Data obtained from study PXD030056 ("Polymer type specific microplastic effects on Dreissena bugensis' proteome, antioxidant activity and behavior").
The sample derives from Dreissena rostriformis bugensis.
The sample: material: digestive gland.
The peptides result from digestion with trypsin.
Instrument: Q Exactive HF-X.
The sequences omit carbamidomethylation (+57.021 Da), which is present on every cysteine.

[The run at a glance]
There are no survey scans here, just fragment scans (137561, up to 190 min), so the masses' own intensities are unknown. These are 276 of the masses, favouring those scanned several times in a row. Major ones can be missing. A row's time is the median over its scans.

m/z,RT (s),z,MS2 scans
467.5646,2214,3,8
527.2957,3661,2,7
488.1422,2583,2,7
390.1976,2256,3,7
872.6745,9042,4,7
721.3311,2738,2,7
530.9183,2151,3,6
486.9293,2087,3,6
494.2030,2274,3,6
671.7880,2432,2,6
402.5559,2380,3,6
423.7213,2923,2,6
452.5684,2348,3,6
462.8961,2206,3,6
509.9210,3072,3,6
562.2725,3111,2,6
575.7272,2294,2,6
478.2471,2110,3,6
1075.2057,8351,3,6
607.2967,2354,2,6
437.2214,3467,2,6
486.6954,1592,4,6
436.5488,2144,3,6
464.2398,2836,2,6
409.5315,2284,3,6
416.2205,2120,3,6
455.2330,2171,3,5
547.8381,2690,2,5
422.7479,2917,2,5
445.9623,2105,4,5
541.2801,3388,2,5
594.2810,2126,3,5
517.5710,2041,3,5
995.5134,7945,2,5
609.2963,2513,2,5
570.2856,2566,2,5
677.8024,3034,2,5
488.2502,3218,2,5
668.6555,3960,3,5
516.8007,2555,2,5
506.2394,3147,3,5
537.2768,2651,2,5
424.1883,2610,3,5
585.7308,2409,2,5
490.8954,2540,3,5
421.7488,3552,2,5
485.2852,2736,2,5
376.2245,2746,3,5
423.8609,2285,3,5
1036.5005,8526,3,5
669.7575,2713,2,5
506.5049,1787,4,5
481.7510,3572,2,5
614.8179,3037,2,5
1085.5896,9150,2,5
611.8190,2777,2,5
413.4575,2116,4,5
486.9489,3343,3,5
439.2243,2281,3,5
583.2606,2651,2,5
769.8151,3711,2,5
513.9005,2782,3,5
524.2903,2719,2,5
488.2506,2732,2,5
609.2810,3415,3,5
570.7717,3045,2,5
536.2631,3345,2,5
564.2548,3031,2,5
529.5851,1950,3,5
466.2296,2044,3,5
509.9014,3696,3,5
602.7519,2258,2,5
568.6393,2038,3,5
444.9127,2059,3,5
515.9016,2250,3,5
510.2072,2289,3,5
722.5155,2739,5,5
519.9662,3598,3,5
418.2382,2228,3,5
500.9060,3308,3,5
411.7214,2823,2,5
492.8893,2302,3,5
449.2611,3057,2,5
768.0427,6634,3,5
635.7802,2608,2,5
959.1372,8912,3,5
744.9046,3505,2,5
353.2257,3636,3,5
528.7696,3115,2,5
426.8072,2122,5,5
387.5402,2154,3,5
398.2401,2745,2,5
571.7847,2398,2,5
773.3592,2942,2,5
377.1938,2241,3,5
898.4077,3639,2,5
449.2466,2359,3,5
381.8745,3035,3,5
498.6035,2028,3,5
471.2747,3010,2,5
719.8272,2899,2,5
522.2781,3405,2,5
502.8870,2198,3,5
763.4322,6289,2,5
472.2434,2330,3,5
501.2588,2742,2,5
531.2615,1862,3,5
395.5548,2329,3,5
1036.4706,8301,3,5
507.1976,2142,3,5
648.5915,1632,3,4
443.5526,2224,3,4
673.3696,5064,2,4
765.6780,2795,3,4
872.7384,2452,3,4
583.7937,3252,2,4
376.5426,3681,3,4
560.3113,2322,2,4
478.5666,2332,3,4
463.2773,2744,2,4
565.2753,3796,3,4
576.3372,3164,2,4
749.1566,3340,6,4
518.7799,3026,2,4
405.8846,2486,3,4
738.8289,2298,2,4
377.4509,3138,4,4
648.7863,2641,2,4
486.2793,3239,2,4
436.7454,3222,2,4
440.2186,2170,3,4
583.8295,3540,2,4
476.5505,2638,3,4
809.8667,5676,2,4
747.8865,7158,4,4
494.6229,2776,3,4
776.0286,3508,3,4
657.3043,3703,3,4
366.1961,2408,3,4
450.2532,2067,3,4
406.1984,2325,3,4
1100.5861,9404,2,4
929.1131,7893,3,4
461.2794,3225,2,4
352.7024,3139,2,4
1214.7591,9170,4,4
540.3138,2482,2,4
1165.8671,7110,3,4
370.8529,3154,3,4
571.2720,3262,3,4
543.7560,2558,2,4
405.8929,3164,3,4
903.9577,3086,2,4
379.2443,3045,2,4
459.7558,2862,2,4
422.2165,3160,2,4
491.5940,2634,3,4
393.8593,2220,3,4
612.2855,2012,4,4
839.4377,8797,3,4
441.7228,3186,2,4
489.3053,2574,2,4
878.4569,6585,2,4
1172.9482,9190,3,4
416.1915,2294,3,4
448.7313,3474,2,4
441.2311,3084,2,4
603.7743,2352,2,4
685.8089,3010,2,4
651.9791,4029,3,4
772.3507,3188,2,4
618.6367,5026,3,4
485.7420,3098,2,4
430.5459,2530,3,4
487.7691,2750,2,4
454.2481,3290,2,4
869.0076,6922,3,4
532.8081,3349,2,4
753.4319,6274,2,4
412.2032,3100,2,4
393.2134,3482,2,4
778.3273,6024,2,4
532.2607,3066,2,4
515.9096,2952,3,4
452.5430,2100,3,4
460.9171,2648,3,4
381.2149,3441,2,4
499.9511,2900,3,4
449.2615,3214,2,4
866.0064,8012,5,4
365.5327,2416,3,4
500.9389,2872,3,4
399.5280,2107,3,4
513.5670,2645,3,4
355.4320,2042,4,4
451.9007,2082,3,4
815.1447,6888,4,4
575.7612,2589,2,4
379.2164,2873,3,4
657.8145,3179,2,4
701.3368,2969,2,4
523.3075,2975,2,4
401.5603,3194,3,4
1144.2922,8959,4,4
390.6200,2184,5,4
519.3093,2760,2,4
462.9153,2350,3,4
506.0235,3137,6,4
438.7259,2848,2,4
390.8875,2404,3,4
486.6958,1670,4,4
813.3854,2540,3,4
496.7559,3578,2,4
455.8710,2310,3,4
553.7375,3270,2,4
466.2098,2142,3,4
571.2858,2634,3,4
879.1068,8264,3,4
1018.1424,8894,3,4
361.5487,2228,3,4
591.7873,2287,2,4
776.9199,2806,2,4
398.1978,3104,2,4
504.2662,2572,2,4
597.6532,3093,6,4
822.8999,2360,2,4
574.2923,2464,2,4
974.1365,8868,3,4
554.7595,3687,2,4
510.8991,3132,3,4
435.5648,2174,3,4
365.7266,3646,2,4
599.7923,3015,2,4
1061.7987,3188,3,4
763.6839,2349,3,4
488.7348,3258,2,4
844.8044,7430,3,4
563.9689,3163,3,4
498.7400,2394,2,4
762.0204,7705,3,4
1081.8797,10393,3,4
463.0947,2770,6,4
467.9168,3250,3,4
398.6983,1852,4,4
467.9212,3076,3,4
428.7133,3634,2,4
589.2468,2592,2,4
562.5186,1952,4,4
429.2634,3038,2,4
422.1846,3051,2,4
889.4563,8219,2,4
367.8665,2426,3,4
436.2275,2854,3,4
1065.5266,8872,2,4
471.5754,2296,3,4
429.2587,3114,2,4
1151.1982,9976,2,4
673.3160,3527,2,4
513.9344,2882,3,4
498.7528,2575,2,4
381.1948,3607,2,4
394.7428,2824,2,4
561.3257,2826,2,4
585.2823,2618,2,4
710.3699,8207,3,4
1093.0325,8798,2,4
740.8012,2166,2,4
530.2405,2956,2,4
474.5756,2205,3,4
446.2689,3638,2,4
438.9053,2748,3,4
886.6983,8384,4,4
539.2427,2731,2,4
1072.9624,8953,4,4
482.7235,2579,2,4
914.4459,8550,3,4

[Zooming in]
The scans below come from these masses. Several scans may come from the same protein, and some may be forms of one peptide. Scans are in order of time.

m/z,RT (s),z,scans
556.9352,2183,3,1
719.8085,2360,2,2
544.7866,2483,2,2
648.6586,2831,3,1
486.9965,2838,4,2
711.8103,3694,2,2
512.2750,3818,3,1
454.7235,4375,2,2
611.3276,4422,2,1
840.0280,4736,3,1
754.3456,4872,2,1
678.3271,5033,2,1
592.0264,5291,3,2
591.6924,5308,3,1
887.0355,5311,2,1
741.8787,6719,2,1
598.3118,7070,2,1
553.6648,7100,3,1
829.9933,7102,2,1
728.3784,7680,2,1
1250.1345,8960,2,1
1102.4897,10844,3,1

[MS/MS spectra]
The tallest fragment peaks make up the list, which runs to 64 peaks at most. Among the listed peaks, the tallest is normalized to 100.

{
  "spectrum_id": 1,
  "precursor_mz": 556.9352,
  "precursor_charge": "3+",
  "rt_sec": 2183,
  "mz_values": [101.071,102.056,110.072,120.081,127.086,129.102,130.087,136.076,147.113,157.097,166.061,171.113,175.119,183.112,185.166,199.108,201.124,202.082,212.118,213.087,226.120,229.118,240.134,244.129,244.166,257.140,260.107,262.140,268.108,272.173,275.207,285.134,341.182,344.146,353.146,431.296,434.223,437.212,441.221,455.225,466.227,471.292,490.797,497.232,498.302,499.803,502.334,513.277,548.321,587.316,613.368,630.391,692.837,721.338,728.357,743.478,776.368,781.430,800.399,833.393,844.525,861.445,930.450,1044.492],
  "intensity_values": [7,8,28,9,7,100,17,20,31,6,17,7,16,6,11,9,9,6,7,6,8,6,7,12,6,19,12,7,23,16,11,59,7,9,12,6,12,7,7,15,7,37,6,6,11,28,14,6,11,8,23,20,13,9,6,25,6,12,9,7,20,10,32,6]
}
Annotated peaks: 101.071: immonium Q; 110.072: immonium H; 120.081: immonium F; 129.102: y(1)-H2O; 130.087: y(1)-NH3; 147.113: y(1); 244.129: y(2)-H2O; 257.140: a(2); 262.140: y(2); 285.134: b(2); 341.182: int(PDK); 434.223: y(4); 455.225: int(PDKN); 497.232: int(PGDQV); 692.837: y(13)^2; 721.338: b(6)-H2O; 776.368: y(7); 833.393: y(8); 930.450: y(9); 1044.492: y(10)
Peptide call: FHPDKNPGDQVTADK (99%)

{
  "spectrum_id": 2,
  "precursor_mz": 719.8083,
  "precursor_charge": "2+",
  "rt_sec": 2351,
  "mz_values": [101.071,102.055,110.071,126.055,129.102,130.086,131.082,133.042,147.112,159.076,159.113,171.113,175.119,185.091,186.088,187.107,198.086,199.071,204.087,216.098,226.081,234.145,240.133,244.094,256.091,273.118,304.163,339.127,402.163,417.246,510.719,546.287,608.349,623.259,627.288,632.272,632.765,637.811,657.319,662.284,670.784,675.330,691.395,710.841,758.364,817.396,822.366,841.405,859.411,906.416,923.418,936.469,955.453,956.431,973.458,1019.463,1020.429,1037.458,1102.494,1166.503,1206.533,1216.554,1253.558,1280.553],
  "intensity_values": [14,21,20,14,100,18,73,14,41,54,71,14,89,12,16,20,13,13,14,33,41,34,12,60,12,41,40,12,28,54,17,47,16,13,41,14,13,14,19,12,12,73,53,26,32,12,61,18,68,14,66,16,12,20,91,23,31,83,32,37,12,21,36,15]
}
Annotated peaks: 102.055: immonium E; 131.082: a(2); 159.076: b(2); 175.119: y(1); 186.088: int(AN); 198.086: int(NT-H2O); 216.098: int(NT); 226.081: int(NE-H2O); 244.094: int(NE); 256.091: b(3)-NH3; 273.118: b(3); 304.163: y(2); 402.163: b(4); 417.246: y(3); 510.719: y(8)-NH3^2; 546.287: y(4); 657.319: y(5)-H2O; 675.330: y(5); 758.364: y(6)-CH4SO; 822.366: y(6); 859.411: y(7)-CH4SO; 923.418: y(7); 973.458: y(8)-CH4SO; 1020.429: y(8)-NH3; 1037.458: y(8); 1166.503: y(9); 1280.553: y(10)
Peptide call: SANENTM[Oxidation]EELER (99%)

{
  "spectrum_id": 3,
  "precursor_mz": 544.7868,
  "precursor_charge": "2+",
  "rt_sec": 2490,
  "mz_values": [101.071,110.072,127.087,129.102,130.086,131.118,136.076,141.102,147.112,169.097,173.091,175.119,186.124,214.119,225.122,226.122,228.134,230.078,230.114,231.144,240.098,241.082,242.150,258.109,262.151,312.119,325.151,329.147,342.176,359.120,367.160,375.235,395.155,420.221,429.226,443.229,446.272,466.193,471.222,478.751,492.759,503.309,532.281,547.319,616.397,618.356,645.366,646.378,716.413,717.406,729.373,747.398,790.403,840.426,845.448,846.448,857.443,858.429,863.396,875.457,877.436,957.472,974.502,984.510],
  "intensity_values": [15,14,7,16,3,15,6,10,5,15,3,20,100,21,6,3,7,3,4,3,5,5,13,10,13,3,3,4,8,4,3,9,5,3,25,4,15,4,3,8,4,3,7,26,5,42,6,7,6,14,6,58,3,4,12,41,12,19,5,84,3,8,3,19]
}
Annotated peaks: 101.071: immonium Q; 173.091: int(AT); 175.119: y(1); 186.124: a(2); 214.119: b(2); 228.134: int(VQ); 230.114: int(QE-CO); 240.098: int(QE-H2O); 258.109: int(QE); 262.151: y(2); 325.151: b(3)-NH3; 329.147: int(QEA); 342.176: b(3); 375.235: y(3); 429.226: y(8)-H2O^2; 446.272: y(4); 471.222: b(4); 547.319: y(5); 618.356: y(6); 747.398: y(7); 857.443: y(8)-H2O; 858.429: y(8)-NH3; 875.457: y(8)
Peptide call: NVQEATALSR (99%)

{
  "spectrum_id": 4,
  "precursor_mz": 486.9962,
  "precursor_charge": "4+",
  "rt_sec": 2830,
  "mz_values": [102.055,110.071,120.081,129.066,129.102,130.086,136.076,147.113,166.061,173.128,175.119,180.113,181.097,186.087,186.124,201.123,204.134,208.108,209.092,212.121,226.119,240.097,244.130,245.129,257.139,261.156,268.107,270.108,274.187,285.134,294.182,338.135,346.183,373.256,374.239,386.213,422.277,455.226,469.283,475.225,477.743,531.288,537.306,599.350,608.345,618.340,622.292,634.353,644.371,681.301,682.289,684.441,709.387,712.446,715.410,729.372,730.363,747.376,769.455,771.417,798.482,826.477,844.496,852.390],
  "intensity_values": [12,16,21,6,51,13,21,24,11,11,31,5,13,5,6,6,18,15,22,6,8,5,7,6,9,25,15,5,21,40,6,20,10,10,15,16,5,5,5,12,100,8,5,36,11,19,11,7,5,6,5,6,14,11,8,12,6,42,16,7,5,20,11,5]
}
Annotated peaks: 110.071: immonium H; 120.081: immonium F; 129.102: y(1)-H2O; 130.086: y(1)-NH3; 147.113: y(1); 257.139: a(2); 285.134: b(2); 294.182: y(2); 422.277: y(3); 537.306: y(4); 608.345: y(5); 709.387: y(6)
Peptide call: FHPDKNPGDQVTADKFK isolated at M+1 (90%)

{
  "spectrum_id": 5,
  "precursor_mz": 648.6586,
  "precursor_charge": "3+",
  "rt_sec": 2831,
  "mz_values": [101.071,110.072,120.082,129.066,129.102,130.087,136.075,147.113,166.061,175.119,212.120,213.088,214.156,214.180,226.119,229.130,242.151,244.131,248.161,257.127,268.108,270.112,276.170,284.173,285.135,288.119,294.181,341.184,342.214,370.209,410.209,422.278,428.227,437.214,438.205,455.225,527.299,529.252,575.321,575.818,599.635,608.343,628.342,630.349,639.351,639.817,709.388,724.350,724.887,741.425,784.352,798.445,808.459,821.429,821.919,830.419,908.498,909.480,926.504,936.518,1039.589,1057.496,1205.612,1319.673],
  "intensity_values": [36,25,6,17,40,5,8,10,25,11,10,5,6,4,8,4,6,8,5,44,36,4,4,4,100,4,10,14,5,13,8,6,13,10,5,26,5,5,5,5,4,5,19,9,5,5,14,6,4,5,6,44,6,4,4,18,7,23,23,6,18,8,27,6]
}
Compared with scan 1, the neutral mass is about 275.17 Da heavier. Shared peaks include scan 1's b(2) and y(1). Shifted by that mass, divided by the ion's charge: scan 1's y(4) to 709.388 (y(6) here), y(9) to 1205.612 (y(11) here), y(10) to 1319.673 (y(12) here), y(13)^2 to 830.419 (y(15)^2 here).
Annotated peaks: 101.071: immonium Q; 110.072: immonium H; 120.082: immonium F; 129.102: y(1)-H2O; 130.087: y(1)-NH3; 147.113: y(1); 276.170: y(2)-H2O; 285.135: b(2); 288.119: int(TAD); 294.181: y(2); 341.184: int(PDK); 422.278: y(3); 438.205: b(8)-H2O^2; 455.225: int(PDKN); 599.635: y(16)^3; 608.343: y(5); 709.388: y(6); 808.459: y(7); 821.429: y(15)-H2O^2; 821.919: y(15)-NH3^2; 830.419: y(15)^2; 936.518: y(8); 1205.612: y(11); 1319.673: y(12)
Peptide call: FHPDKNPGDQVTADKFK (99%)

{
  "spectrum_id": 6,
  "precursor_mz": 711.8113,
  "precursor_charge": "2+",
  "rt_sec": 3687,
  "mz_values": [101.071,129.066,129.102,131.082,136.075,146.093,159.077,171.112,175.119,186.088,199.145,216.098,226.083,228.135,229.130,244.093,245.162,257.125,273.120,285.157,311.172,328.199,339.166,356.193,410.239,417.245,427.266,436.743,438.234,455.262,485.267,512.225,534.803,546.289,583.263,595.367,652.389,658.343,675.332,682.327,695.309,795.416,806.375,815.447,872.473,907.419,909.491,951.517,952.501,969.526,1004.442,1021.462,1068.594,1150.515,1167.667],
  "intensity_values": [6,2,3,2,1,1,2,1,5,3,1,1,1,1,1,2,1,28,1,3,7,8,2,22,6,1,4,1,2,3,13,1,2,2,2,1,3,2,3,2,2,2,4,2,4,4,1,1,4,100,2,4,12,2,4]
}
Against scan 2, the neutral mass is about 15.99 Da lighter. Recurring here: that scan's b(2), b(3), y(1), y(3), y(4) and y(5). Shifted by that mass: scan 2's y(6) to 806.375, y(7) to 907.419, y(8) to 1021.462, y(9) to 1150.515.
Annotated peaks: 131.082: a(2); 159.077: b(2); 175.119: y(1); 273.120: b(3); 417.245: y(3); 546.289: y(4); 675.332: y(5); 806.375: y(6); 907.419: y(7); 1004.442: y(8)-NH3; 1021.462: y(8); 1150.515: y(9)
Peptide call: SANENTMEELER (90%)
Likely co-fragmented peptide: AGQVVPGYGHAVLR/2 at m/z 712.39, with 129.066: b(2); 257.125: b(3); 356.193: b(4); 455.262: b(5); 595.367: y(5); 652.389: y(6); 872.473: y(8); 969.526: y(9); 1068.594: y(10); 1167.667: y(11)

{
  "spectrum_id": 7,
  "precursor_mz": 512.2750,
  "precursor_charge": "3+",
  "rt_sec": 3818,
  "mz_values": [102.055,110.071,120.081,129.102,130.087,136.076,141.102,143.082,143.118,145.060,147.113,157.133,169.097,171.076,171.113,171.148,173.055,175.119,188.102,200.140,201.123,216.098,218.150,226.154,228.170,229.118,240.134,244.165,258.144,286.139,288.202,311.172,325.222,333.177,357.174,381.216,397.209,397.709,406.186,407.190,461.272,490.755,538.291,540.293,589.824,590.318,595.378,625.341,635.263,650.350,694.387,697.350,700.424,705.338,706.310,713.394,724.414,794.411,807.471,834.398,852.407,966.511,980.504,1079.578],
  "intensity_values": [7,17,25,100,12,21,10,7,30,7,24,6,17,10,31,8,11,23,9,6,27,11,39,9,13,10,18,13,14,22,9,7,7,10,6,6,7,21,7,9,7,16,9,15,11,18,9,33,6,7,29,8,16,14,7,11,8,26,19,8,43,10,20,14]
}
Annotated peaks: 102.055: immonium E; 120.081: immonium F; 129.102: y(1)-H2O; 130.087: y(1)-NH3; 145.060: a(2); 147.113: y(1); 173.055: b(2); 200.140: y(2)-H2O; 201.123: y(2)-NH3; 218.150: y(2); 258.144: a(3); 286.139: b(3); 333.177: y(3); 357.174: b(4); 461.272: y(4); 490.755: y(8)^2; 540.293: y(9)^2; 589.824: y(10)^2; 590.318: y(5); 625.341: y(11)^2; 705.338: y(6); 834.398: y(7)-H2O; 852.407: y(7); 980.504: y(8); 1079.578: y(9)
Peptide call: DGIAVVKFDEKDAK (99%)

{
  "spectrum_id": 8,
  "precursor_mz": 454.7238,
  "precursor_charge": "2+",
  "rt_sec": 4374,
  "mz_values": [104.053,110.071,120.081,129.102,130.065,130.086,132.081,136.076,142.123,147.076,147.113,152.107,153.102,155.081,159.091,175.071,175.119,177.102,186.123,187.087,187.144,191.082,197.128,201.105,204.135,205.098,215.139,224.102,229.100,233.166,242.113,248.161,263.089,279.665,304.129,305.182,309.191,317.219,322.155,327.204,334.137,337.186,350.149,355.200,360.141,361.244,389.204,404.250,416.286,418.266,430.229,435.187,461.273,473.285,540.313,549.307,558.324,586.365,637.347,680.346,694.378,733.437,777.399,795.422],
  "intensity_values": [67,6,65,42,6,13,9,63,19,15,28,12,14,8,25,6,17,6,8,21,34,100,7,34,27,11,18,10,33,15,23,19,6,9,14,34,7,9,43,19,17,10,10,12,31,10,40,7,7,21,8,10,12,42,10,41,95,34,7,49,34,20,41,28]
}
Annotated peaks: 104.053: immonium M; 129.102: y(1)-H2O; 130.086: y(1)-NH3; 147.113: y(1); 186.123: y(2)-H2O; 201.105: a(2); 204.135: y(2); 229.100: b(2); 305.182: y(3); 360.141: b(3); 389.204: y(7)^2; 418.266: y(4); 549.307: y(5); 680.346: y(6); 777.399: y(7)
Peptide call: MPMMLTGK (99%)

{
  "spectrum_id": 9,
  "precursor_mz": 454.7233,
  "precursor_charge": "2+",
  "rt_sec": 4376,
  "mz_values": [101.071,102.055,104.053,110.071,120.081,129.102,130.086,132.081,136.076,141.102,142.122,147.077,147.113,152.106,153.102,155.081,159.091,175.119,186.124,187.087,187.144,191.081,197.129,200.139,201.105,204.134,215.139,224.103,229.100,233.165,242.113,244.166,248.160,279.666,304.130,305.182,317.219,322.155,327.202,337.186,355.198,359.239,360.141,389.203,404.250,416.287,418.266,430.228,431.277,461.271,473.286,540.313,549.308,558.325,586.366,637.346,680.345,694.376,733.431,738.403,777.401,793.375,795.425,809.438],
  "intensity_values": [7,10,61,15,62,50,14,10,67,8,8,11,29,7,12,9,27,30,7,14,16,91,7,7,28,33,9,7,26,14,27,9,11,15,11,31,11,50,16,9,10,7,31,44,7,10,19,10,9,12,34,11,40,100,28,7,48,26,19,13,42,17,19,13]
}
The same precursor as scan 8 and at about the same time. The peaks in common include that scan's y(1), y(2), y(3), y(4), y(5), y(6), y(7) and y(7)^2.
Annotated peaks: 104.053: immonium M; 129.102: y(1)-H2O; 130.086: y(1)-NH3; 147.113: y(1); 186.124: y(2)-H2O; 201.105: a(2); 204.134: y(2); 229.100: b(2); 305.182: y(3); 360.141: b(3); 389.203: y(7)^2; 418.266: y(4); 549.308: y(5); 680.345: y(6); 777.401: y(7)
Peptide call: MPMMLTGK (99%)

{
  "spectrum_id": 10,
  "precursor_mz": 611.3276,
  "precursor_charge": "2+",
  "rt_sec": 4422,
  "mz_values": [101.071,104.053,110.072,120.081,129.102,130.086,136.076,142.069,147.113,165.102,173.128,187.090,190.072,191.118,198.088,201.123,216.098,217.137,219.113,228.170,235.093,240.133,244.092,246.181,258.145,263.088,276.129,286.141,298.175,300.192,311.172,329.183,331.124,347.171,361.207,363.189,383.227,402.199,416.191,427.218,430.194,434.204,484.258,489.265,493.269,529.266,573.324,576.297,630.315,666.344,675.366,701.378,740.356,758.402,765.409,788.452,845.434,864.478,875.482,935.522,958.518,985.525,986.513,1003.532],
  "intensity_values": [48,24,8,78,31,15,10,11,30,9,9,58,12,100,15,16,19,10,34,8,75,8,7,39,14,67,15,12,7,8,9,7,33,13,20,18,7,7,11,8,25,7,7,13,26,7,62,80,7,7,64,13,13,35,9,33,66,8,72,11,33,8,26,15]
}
Annotated peaks: 120.081: immonium F; 129.102: y(1)-H2O; 130.086: y(1)-NH3; 147.113: y(1); 258.145: a(3); 286.141: b(3); 529.266: b(10)-NH3^2; 666.344: y(5); 765.409: y(6); 864.478: y(7); 935.522: y(8)
Peptide call: DGIAVVKFDEK isolated at M+1 (55%) / another sequence or form (45%)

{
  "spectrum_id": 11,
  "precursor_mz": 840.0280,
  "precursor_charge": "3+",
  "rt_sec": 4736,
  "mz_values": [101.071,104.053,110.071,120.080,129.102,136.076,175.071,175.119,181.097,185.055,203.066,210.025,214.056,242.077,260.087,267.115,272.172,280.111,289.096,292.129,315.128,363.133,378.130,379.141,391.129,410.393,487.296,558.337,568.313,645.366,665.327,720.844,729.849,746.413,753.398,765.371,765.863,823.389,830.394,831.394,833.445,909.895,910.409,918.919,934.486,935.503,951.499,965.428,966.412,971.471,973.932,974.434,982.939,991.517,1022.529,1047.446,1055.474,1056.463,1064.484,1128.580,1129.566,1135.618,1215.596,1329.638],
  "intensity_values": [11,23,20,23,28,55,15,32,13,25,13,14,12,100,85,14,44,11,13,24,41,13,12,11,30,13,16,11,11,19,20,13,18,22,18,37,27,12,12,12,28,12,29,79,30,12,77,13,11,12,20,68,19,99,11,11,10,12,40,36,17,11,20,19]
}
Annotated peaks: 101.071: immonium Q; 104.053: immonium M; 110.071: immonium H; 120.080: immonium F; 136.076: immonium Y; 175.071: a(2); 175.119: y(1); 185.055: b(2)-H2O; 203.066: b(2); 242.077: b(3)-H2O; 260.087: b(3); 289.096: int(QC); 292.129: int(YQ); 315.128: int(AEN); 363.133: a(4); 379.141: int(CFA); 391.129: b(4); 487.296: y(4); 558.337: y(5); 645.366: y(6); 665.327: y(13)^2; 720.844: y(14)-H2O^2; 729.849: y(14)^2; 746.413: y(7); 765.371: y(15)^2; 830.394: y(16)-NH3^2; 833.445: y(8); 909.895: y(17)-H2O^2; 910.409: y(17)-NH3^2; 918.919: y(17)^2; 934.486: y(9); 973.932: y(18)-H2O^2; 974.434: y(18)-NH3^2; 982.939: y(18)^2; 991.517: y(10); 1055.474: y(19)-H2O^2; 1064.484: y(19)^2; 1128.580: y(11); 1215.596: y(12); 1329.638: y(13)
Peptide call: DSGMYQCFAENSHGTSTSAAQLR (99%)

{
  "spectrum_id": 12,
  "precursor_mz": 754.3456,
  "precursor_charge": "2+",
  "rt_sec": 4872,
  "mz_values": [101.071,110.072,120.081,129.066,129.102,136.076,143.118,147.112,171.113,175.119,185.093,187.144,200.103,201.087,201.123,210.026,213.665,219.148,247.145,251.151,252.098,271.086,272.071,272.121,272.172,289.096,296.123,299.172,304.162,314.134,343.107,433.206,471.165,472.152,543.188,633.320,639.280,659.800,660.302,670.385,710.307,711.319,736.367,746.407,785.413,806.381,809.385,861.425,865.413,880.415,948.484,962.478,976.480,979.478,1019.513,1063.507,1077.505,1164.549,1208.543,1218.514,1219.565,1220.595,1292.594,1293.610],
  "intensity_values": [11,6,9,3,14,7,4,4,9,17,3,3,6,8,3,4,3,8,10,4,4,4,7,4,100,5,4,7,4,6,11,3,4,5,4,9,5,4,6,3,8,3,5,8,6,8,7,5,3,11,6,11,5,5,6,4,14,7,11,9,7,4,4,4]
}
Annotated peaks: 101.071: a(1); 136.076: immonium Y; 175.119: y(1); 201.087: int(AE); 271.086: b(2)-H2O; 272.071: b(2)-NH3; 272.121: int(AEA); 272.172: y(2); 289.096: b(2); 343.107: b(3)-NH3; 471.165: b(4)-H2O; 472.152: b(4)-NH3; 543.188: b(5)-NH3; 670.385: y(6); 785.413: y(7); 948.484: y(8); 1019.513: y(9); 1218.514: b(11)-H2O
Peptide call: QCAEAYDVLADPR (99%)
Likely co-fragmented peptide: VAQMDTDLSIEER/2 at m/z 753.86, with 171.113: b(2); 299.172: b(3); 304.162: y(2); 433.206: y(3); 633.320: y(5); 746.407: y(6); 861.425: y(7); 962.478: y(8); 1077.505: y(9); 1208.543: y(10)

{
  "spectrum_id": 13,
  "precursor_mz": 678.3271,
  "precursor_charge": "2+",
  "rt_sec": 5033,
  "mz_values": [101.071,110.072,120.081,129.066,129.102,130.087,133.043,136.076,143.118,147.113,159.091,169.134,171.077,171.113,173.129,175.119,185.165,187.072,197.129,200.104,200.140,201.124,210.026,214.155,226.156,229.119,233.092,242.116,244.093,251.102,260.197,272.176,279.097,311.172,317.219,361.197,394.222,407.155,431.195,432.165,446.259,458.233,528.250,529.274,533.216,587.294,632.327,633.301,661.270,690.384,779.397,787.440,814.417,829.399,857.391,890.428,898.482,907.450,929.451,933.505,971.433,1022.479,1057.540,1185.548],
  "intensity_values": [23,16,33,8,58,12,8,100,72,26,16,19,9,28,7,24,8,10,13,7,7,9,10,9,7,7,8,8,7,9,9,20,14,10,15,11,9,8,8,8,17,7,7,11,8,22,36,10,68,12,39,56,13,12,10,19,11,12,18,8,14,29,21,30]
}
Annotated peaks: 101.071: immonium Q; 120.081: immonium F; 129.102: y(1)-H2O; 130.087: y(1)-NH3; 136.076: immonium Y; 143.118: a(2); 147.113: y(1); 171.113: b(2); 187.072: int(GE); 244.093: int(DQ); 251.102: int(YD-CO); 260.197: y(2); 279.097: int(YD); 317.219: y(3); 407.155: int(YDQ); 431.195: b(4)-H2O; 446.259: y(4); 632.327: y(6); 779.397: y(7); 890.428: y(8)-NH3; 907.450: y(8); 1022.479: y(9); 1185.548: y(10)
Peptide call: AVYDQFGEEGLK (99%)

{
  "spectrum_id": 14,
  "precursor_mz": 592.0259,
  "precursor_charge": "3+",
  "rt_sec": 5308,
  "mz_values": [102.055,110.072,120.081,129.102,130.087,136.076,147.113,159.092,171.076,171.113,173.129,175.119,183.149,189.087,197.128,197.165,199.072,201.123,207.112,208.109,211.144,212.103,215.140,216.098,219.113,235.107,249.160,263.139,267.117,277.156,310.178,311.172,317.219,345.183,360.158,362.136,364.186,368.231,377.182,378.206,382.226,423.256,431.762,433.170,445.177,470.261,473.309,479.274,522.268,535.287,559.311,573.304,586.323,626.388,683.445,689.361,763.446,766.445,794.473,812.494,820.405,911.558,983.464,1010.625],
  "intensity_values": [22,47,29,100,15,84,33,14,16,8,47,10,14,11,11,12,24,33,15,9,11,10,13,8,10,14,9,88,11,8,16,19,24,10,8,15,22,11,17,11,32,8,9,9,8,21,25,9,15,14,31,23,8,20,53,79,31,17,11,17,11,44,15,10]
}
Annotated peaks: 102.055: immonium E; 110.072: immonium H; 129.102: y(1)-H2O; 130.087: y(1)-NH3; 147.113: y(1); 317.219: y(3); 382.226: b(7)^2; 431.762: b(8)^2; 473.309: y(5); 626.388: b(6); 683.445: y(7); 763.446: b(7); 766.445: y(15)^2; 794.473: y(8)-H2O; 812.494: y(8); 911.558: y(9); 1010.625: y(10)
Peptide call: KIGLVDHVVEPIGVGIK isolated at M+1 (99%)

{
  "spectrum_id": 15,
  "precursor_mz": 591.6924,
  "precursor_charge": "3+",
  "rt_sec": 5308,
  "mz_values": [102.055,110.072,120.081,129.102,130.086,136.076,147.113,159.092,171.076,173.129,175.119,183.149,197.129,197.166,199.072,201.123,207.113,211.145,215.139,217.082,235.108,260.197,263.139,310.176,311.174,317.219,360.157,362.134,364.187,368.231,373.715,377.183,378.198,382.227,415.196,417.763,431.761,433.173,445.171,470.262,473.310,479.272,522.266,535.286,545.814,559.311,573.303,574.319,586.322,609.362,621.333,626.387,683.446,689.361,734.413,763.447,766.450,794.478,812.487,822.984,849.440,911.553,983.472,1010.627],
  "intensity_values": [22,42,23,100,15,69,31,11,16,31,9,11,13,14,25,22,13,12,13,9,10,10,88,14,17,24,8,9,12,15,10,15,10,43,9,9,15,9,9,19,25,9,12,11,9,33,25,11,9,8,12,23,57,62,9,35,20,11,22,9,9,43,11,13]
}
Annotated peaks: 102.055: immonium E; 110.072: immonium H; 129.102: y(1)-H2O; 130.086: y(1)-NH3; 147.113: y(1); 260.197: y(2); 317.219: y(3); 373.715: b(7)-NH3^2; 382.227: b(7)^2; 431.761: b(8)^2; 473.310: y(5); 545.814: b(10)^2; 609.362: b(6)-NH3; 626.387: b(6); 683.446: y(7); 763.447: b(7); 766.450: y(15)^2; 794.478: y(8)-H2O; 812.487: y(8); 822.984: y(16)^2; 911.553: y(9); 1010.627: y(10)
Peptide call: KIGLVDHVVEPIGVGIK (99%)

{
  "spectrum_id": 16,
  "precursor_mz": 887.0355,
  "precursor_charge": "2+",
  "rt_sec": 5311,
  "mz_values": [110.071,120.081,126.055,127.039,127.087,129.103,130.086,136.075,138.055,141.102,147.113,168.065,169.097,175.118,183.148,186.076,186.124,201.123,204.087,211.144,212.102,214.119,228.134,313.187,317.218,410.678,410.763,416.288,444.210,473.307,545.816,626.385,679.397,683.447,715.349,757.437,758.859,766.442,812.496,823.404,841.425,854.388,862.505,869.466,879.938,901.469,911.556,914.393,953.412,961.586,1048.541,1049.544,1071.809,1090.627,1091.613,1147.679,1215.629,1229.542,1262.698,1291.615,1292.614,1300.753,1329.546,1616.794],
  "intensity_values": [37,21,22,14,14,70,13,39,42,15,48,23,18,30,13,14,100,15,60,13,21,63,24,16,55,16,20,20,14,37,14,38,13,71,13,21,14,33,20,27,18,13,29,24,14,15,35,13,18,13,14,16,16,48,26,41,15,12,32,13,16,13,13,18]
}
The same neutral mass as scan 15, at another charge and at about the same time. The peaks in common include that scan's b(10)^2, y(1), y(3), y(5), y(7), y(8), y(9) and y(15)^2.
Annotated peaks: 110.071: immonium H; 129.103: y(1)-H2O; 130.086: y(1)-NH3; 147.113: y(1); 214.119: int(GVG); 317.218: y(3); 416.288: y(4); 473.307: y(5); 545.816: b(10)^2; 626.385: b(6); 679.397: b(13)^2; 683.447: y(7); 757.437: b(15)^2; 766.442: y(15)^2; 812.496: y(8); 862.505: b(8); 911.556: y(9); 961.586: b(9); 1090.627: b(10); 1147.679: y(11); 1262.698: y(12); 1300.753: b(12)
Peptide call: KIGLVDHVVEPIGVGIK (99%)

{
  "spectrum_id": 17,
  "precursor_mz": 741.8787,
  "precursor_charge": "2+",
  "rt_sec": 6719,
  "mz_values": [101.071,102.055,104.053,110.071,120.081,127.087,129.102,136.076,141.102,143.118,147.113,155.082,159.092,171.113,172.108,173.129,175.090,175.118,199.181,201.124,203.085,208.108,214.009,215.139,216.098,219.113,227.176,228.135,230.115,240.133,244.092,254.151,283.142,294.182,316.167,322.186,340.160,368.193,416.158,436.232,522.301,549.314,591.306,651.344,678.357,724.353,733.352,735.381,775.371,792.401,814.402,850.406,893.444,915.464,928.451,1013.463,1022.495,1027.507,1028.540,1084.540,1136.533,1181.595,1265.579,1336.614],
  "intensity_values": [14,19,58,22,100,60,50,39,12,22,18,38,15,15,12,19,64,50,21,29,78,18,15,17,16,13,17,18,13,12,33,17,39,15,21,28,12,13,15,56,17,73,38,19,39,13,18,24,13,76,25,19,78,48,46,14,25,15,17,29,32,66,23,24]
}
Annotated peaks: 102.055: immonium E; 104.053: immonium M; 120.081: immonium F; 136.076: immonium Y; 143.118: a(2); 171.113: b(2); 175.118: y(1); 254.151: int(PGV); 368.193: int(PGVN); 522.301: y(4); 591.306: y(10)^2; 651.344: y(5); 733.352: precursor-NH3^2; 814.402: y(6); 928.451: y(7); 1027.507: y(8); 1084.540: y(9); 1181.595: y(10)
Peptide call: GLMPGVNYEFTVR (90%)

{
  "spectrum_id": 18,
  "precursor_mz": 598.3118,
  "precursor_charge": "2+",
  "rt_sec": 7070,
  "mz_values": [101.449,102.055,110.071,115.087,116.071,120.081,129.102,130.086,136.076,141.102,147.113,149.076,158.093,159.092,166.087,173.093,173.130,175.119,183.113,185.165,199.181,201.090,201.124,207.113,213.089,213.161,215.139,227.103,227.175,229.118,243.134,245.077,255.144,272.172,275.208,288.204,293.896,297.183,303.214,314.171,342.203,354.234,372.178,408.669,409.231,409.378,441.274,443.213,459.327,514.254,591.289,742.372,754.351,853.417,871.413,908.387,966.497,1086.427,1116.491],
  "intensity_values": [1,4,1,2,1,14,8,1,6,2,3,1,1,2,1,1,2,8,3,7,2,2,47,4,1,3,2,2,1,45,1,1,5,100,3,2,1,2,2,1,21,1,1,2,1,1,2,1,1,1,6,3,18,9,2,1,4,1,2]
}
Annotated peaks: 120.081: immonium F; 136.076: immonium Y; 158.093: y(1)-NH3; 175.119: y(1); 185.165: int(LV-CO); 199.181: int(IL-CO); 201.124: a(2); 213.089: int(DP); 213.161: int(LV); 227.175: int(IL); 229.118: b(2); 255.144: y(2)-NH3; 272.172: y(2); 342.203: b(3); 441.274: b(4); 591.289: y(5); 754.351: y(6); 853.417: y(7); 966.497: y(8)
Peptide call: DILVYGFDPR isolated at M+1 (99%)

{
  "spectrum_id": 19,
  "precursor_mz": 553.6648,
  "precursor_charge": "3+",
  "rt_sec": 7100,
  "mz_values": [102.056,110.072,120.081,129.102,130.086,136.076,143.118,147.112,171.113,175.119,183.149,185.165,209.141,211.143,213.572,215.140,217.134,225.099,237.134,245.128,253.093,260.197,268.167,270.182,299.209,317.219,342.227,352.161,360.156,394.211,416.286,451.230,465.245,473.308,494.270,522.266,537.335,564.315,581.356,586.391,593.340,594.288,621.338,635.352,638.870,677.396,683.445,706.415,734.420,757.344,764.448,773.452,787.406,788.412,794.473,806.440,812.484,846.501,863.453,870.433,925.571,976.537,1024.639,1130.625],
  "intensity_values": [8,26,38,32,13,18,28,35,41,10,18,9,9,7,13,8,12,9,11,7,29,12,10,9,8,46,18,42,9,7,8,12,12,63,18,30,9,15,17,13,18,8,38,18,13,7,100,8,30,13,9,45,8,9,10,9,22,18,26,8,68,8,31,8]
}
Annotated peaks: none
Peptide call: no peptide assigned

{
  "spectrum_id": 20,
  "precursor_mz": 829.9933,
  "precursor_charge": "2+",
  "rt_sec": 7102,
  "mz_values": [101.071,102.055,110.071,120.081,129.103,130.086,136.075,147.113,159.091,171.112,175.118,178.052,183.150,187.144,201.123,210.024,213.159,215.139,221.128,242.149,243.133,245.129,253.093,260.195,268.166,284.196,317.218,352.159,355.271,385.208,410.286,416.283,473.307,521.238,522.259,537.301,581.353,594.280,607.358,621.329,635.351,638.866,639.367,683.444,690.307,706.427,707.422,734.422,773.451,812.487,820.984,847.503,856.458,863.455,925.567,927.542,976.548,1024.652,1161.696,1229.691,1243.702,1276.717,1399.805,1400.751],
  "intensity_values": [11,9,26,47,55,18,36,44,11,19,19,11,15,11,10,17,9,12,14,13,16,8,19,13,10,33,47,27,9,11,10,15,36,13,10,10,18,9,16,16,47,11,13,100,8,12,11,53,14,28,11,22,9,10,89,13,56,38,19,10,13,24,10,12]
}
Annotated peaks: none
Peptide call: unknown

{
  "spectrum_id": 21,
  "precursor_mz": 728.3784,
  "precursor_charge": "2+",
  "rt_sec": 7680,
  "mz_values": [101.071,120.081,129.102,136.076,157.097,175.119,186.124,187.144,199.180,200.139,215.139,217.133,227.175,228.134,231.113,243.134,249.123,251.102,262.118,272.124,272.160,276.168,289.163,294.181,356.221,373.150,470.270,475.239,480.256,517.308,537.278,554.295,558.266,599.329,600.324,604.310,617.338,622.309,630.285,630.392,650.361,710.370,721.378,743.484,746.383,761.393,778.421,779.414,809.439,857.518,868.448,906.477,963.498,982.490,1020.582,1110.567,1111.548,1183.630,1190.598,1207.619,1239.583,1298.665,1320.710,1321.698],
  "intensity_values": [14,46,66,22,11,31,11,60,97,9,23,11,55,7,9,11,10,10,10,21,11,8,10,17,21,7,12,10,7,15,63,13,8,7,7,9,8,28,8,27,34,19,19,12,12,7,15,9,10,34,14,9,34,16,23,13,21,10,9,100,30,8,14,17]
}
Annotated peaks: 101.071: immonium Q; 129.102: a(2); 136.076: immonium Y; 157.097: b(2); 175.119: y(1); 272.124: b(3); 276.168: y(2); 517.308: y(4); 630.392: y(5); 857.518: y(7); 1020.582: y(8); 1298.665: y(10)
Peptide call: GVDYYNILQLTR isolated at M+1 (90%)

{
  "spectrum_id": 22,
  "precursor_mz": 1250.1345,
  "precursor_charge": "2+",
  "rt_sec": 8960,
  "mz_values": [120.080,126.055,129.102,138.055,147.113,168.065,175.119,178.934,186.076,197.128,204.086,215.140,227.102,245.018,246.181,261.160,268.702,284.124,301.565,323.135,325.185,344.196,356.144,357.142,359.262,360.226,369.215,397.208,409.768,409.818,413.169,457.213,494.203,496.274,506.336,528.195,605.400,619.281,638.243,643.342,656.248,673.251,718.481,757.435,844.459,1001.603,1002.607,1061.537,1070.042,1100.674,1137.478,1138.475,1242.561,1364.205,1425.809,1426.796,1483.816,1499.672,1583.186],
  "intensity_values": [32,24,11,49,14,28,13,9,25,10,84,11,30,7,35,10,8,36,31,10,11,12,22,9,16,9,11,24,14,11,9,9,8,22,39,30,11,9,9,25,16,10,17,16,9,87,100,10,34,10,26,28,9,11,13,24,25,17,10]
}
Annotated peaks: 120.080: immonium F; 129.102: y(1)-H2O; 147.113: y(1); 197.128: b(2)-H2O; 215.140: b(2); 246.181: y(2); 284.124: int(PAD); 344.196: b(3)-H2O; 356.144: int(PEE); 359.262: y(3); 360.226: int(IVF); 397.208: int(PADI); 413.169: int(PEEG); 496.274: int(PADIV); 506.336: y(4); 528.195: int(PEEGD); 605.400: y(5); 643.342: int(PADIVF); 656.248: int(PEEGDQ); 718.481: y(6); 1001.603: y(9); 1002.607: y(9)+i; 1100.674: y(10); 1425.809: y(13)
Peptide call: ITFPEEGDQGPNNVPADIVFIVK (90%)

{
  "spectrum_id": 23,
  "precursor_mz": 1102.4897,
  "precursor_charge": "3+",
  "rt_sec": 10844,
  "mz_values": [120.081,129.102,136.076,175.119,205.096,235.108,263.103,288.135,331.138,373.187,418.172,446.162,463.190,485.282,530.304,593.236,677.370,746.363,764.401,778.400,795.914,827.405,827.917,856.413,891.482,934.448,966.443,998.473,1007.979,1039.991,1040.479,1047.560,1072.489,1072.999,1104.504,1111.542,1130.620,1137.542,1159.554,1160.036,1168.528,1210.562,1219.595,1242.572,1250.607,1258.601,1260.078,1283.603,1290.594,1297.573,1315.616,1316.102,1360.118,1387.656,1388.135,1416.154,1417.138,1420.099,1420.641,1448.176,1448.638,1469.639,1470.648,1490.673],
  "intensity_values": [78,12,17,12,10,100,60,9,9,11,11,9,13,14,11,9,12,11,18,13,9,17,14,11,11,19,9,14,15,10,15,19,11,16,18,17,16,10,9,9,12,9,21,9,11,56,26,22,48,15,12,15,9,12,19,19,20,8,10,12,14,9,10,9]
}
Annotated peaks: 120.081: immonium F; 136.076: immonium Y; 175.119: y(1); 205.096: int(FG); 235.108: a(2); 263.103: b(2); 373.187: int(PFQ); 530.304: y(6); 593.236: b(6)-H2O; 677.370: y(7); 764.401: y(8); 827.405: y(16)^2; 934.448: y(18)-CH4SO^2; 966.443: y(18)^2; 998.473: y(10); 1007.979: y(19)-CH4SO^2; 1039.991: y(19)^2; 1047.560: y(11)-CH4SO; 1104.504: y(20)^2; 1111.542: y(11); 1160.036: y(21)-NH3^2; 1168.528: y(21)^2; 1258.601: y(23)-CH4SO^2; 1283.603: y(13); 1290.594: y(23)^2; 1448.638: y(27)^2
Peptide call: DFFGGSN[Deamidated]PFQEFYDRVDGDLSM[Oxidation]SFGGLAGR (55%) / DFFGGSNPFQEFYDRVDGDLSM[Oxidation]SFGGLAGR isolated at M+1 (35%)
Deamidation and a 13C precursor both add about 1 Da.

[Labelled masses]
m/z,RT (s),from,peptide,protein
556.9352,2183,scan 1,FHPDKNPGDQVTADK,DnaJ homolog subfamily B member 13 (A0A9D4D5I5)
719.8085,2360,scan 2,SANENTM[Oxidation]EELER,"Trifunctional enzyme subunit alpha, mitochondrial (A0A9D3Y5B5)"
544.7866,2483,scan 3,NVQEATALSR,"Trifunctional enzyme subunit alpha, mitochondrial (A0A9D3Y5B5)"
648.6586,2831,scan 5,FHPDKNPGDQVTADKFK,DnaJ homolog subfamily B member 13 (A0A9D4D5I5)
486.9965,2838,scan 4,FHPDKNPGDQVTADKFK isolated at M+1,DnaJ homolog subfamily B member 13 (A0A9D4D5I5)
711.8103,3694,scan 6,SANENTMEELER,"Trifunctional enzyme subunit alpha, mitochondrial (A0A9D3Y5B5)"
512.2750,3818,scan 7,DGIAVVKFDEKDAK,"Trifunctional enzyme subunit alpha, mitochondrial (A0A9D3Y5B5)"
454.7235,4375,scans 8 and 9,MPMMLTGK,"Trifunctional enzyme subunit alpha, mitochondrial (A0A9D3Y5B5)"
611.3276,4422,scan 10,DGIAVVKFDEK isolated at M+1 (uncertain),"Trifunctional enzyme subunit alpha, mitochondrial (A0A9D3Y5B5), if the peptide is right"
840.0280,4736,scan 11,DSGMYQCFAENSHGTSTSAAQLR,Contactin (A0A9D4GMD8)
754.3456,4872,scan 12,QCAEAYDVLADPR,DnaJ homolog subfamily B member 13 (A0A9D4D5I5)
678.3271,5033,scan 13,AVYDQFGEEGLK,DnaJ homolog subfamily B member 13 (A0A9D4D5I5)
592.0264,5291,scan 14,KIGLVDHVVEPIGVGIK isolated at M+1,"Trifunctional enzyme subunit alpha, mitochondrial (A0A9D3Y5B5)"
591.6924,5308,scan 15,KIGLVDHVVEPIGVGIK,"Trifunctional enzyme subunit alpha, mitochondrial (A0A9D3Y5B5)"
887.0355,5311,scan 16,KIGLVDHVVEPIGVGIK,"Trifunctional enzyme subunit alpha, mitochondrial (A0A9D3Y5B5)"
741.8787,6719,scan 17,GLMPGVNYEFTVR,Contactin (A0A9D4GMD8)
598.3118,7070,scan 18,DILVYGFDPR isolated at M+1,Contactin (A0A9D4GMD8)
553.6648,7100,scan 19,unknown,-
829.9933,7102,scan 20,unknown,-
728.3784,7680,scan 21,GVDYYNILQLTR isolated at M+1,DnaJ homolog subfamily B member 13 (A0A9D4D5I5)
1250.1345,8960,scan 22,ITFPEEGDQGPNNVPADIVFIVK,DnaJ homolog subfamily B member 13 (A0A9D4D5I5)
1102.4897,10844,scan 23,DFFGGSN[Deamidated]PFQEFYDRVDGDLSM[Oxidation]SFGGLAGR (uncertain),DnaJ homolog subfamily B member 13 (A0A9D4D5I5)

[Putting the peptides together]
- Scans 1, 4, 5, 12, 13, 21, 22 and 23: 7 peptides of DnaJ homolog subfamily B member 13 (DPMN_045774, A0A9D4D5I5, Dreissena polymorpha). These scans cover residues 2-13, 31-60, 63-74, 103-132 and 195-217 of its 317 residues.
- Scans 2, 3, 6, 7, 8, 9, 14, 15 and 16: 5 peptides of Trifunctional enzyme subunit alpha, mitochondrial (DPMN_081024, A0A9D3Y5B5, Dreissena polymorpha). These scans cover residues 50-63, 115-124, 201-208 and 217-245 of its 767 residues. Scan 10 may belong here too.
- Scans 11, 17 and 18: 3 peptides of Contactin (DPMN_121840, A0A9D4GMD8, Dreissena polymorpha). These scans cover residues 134-143, 579-601 and 888-900 of its 914 residues.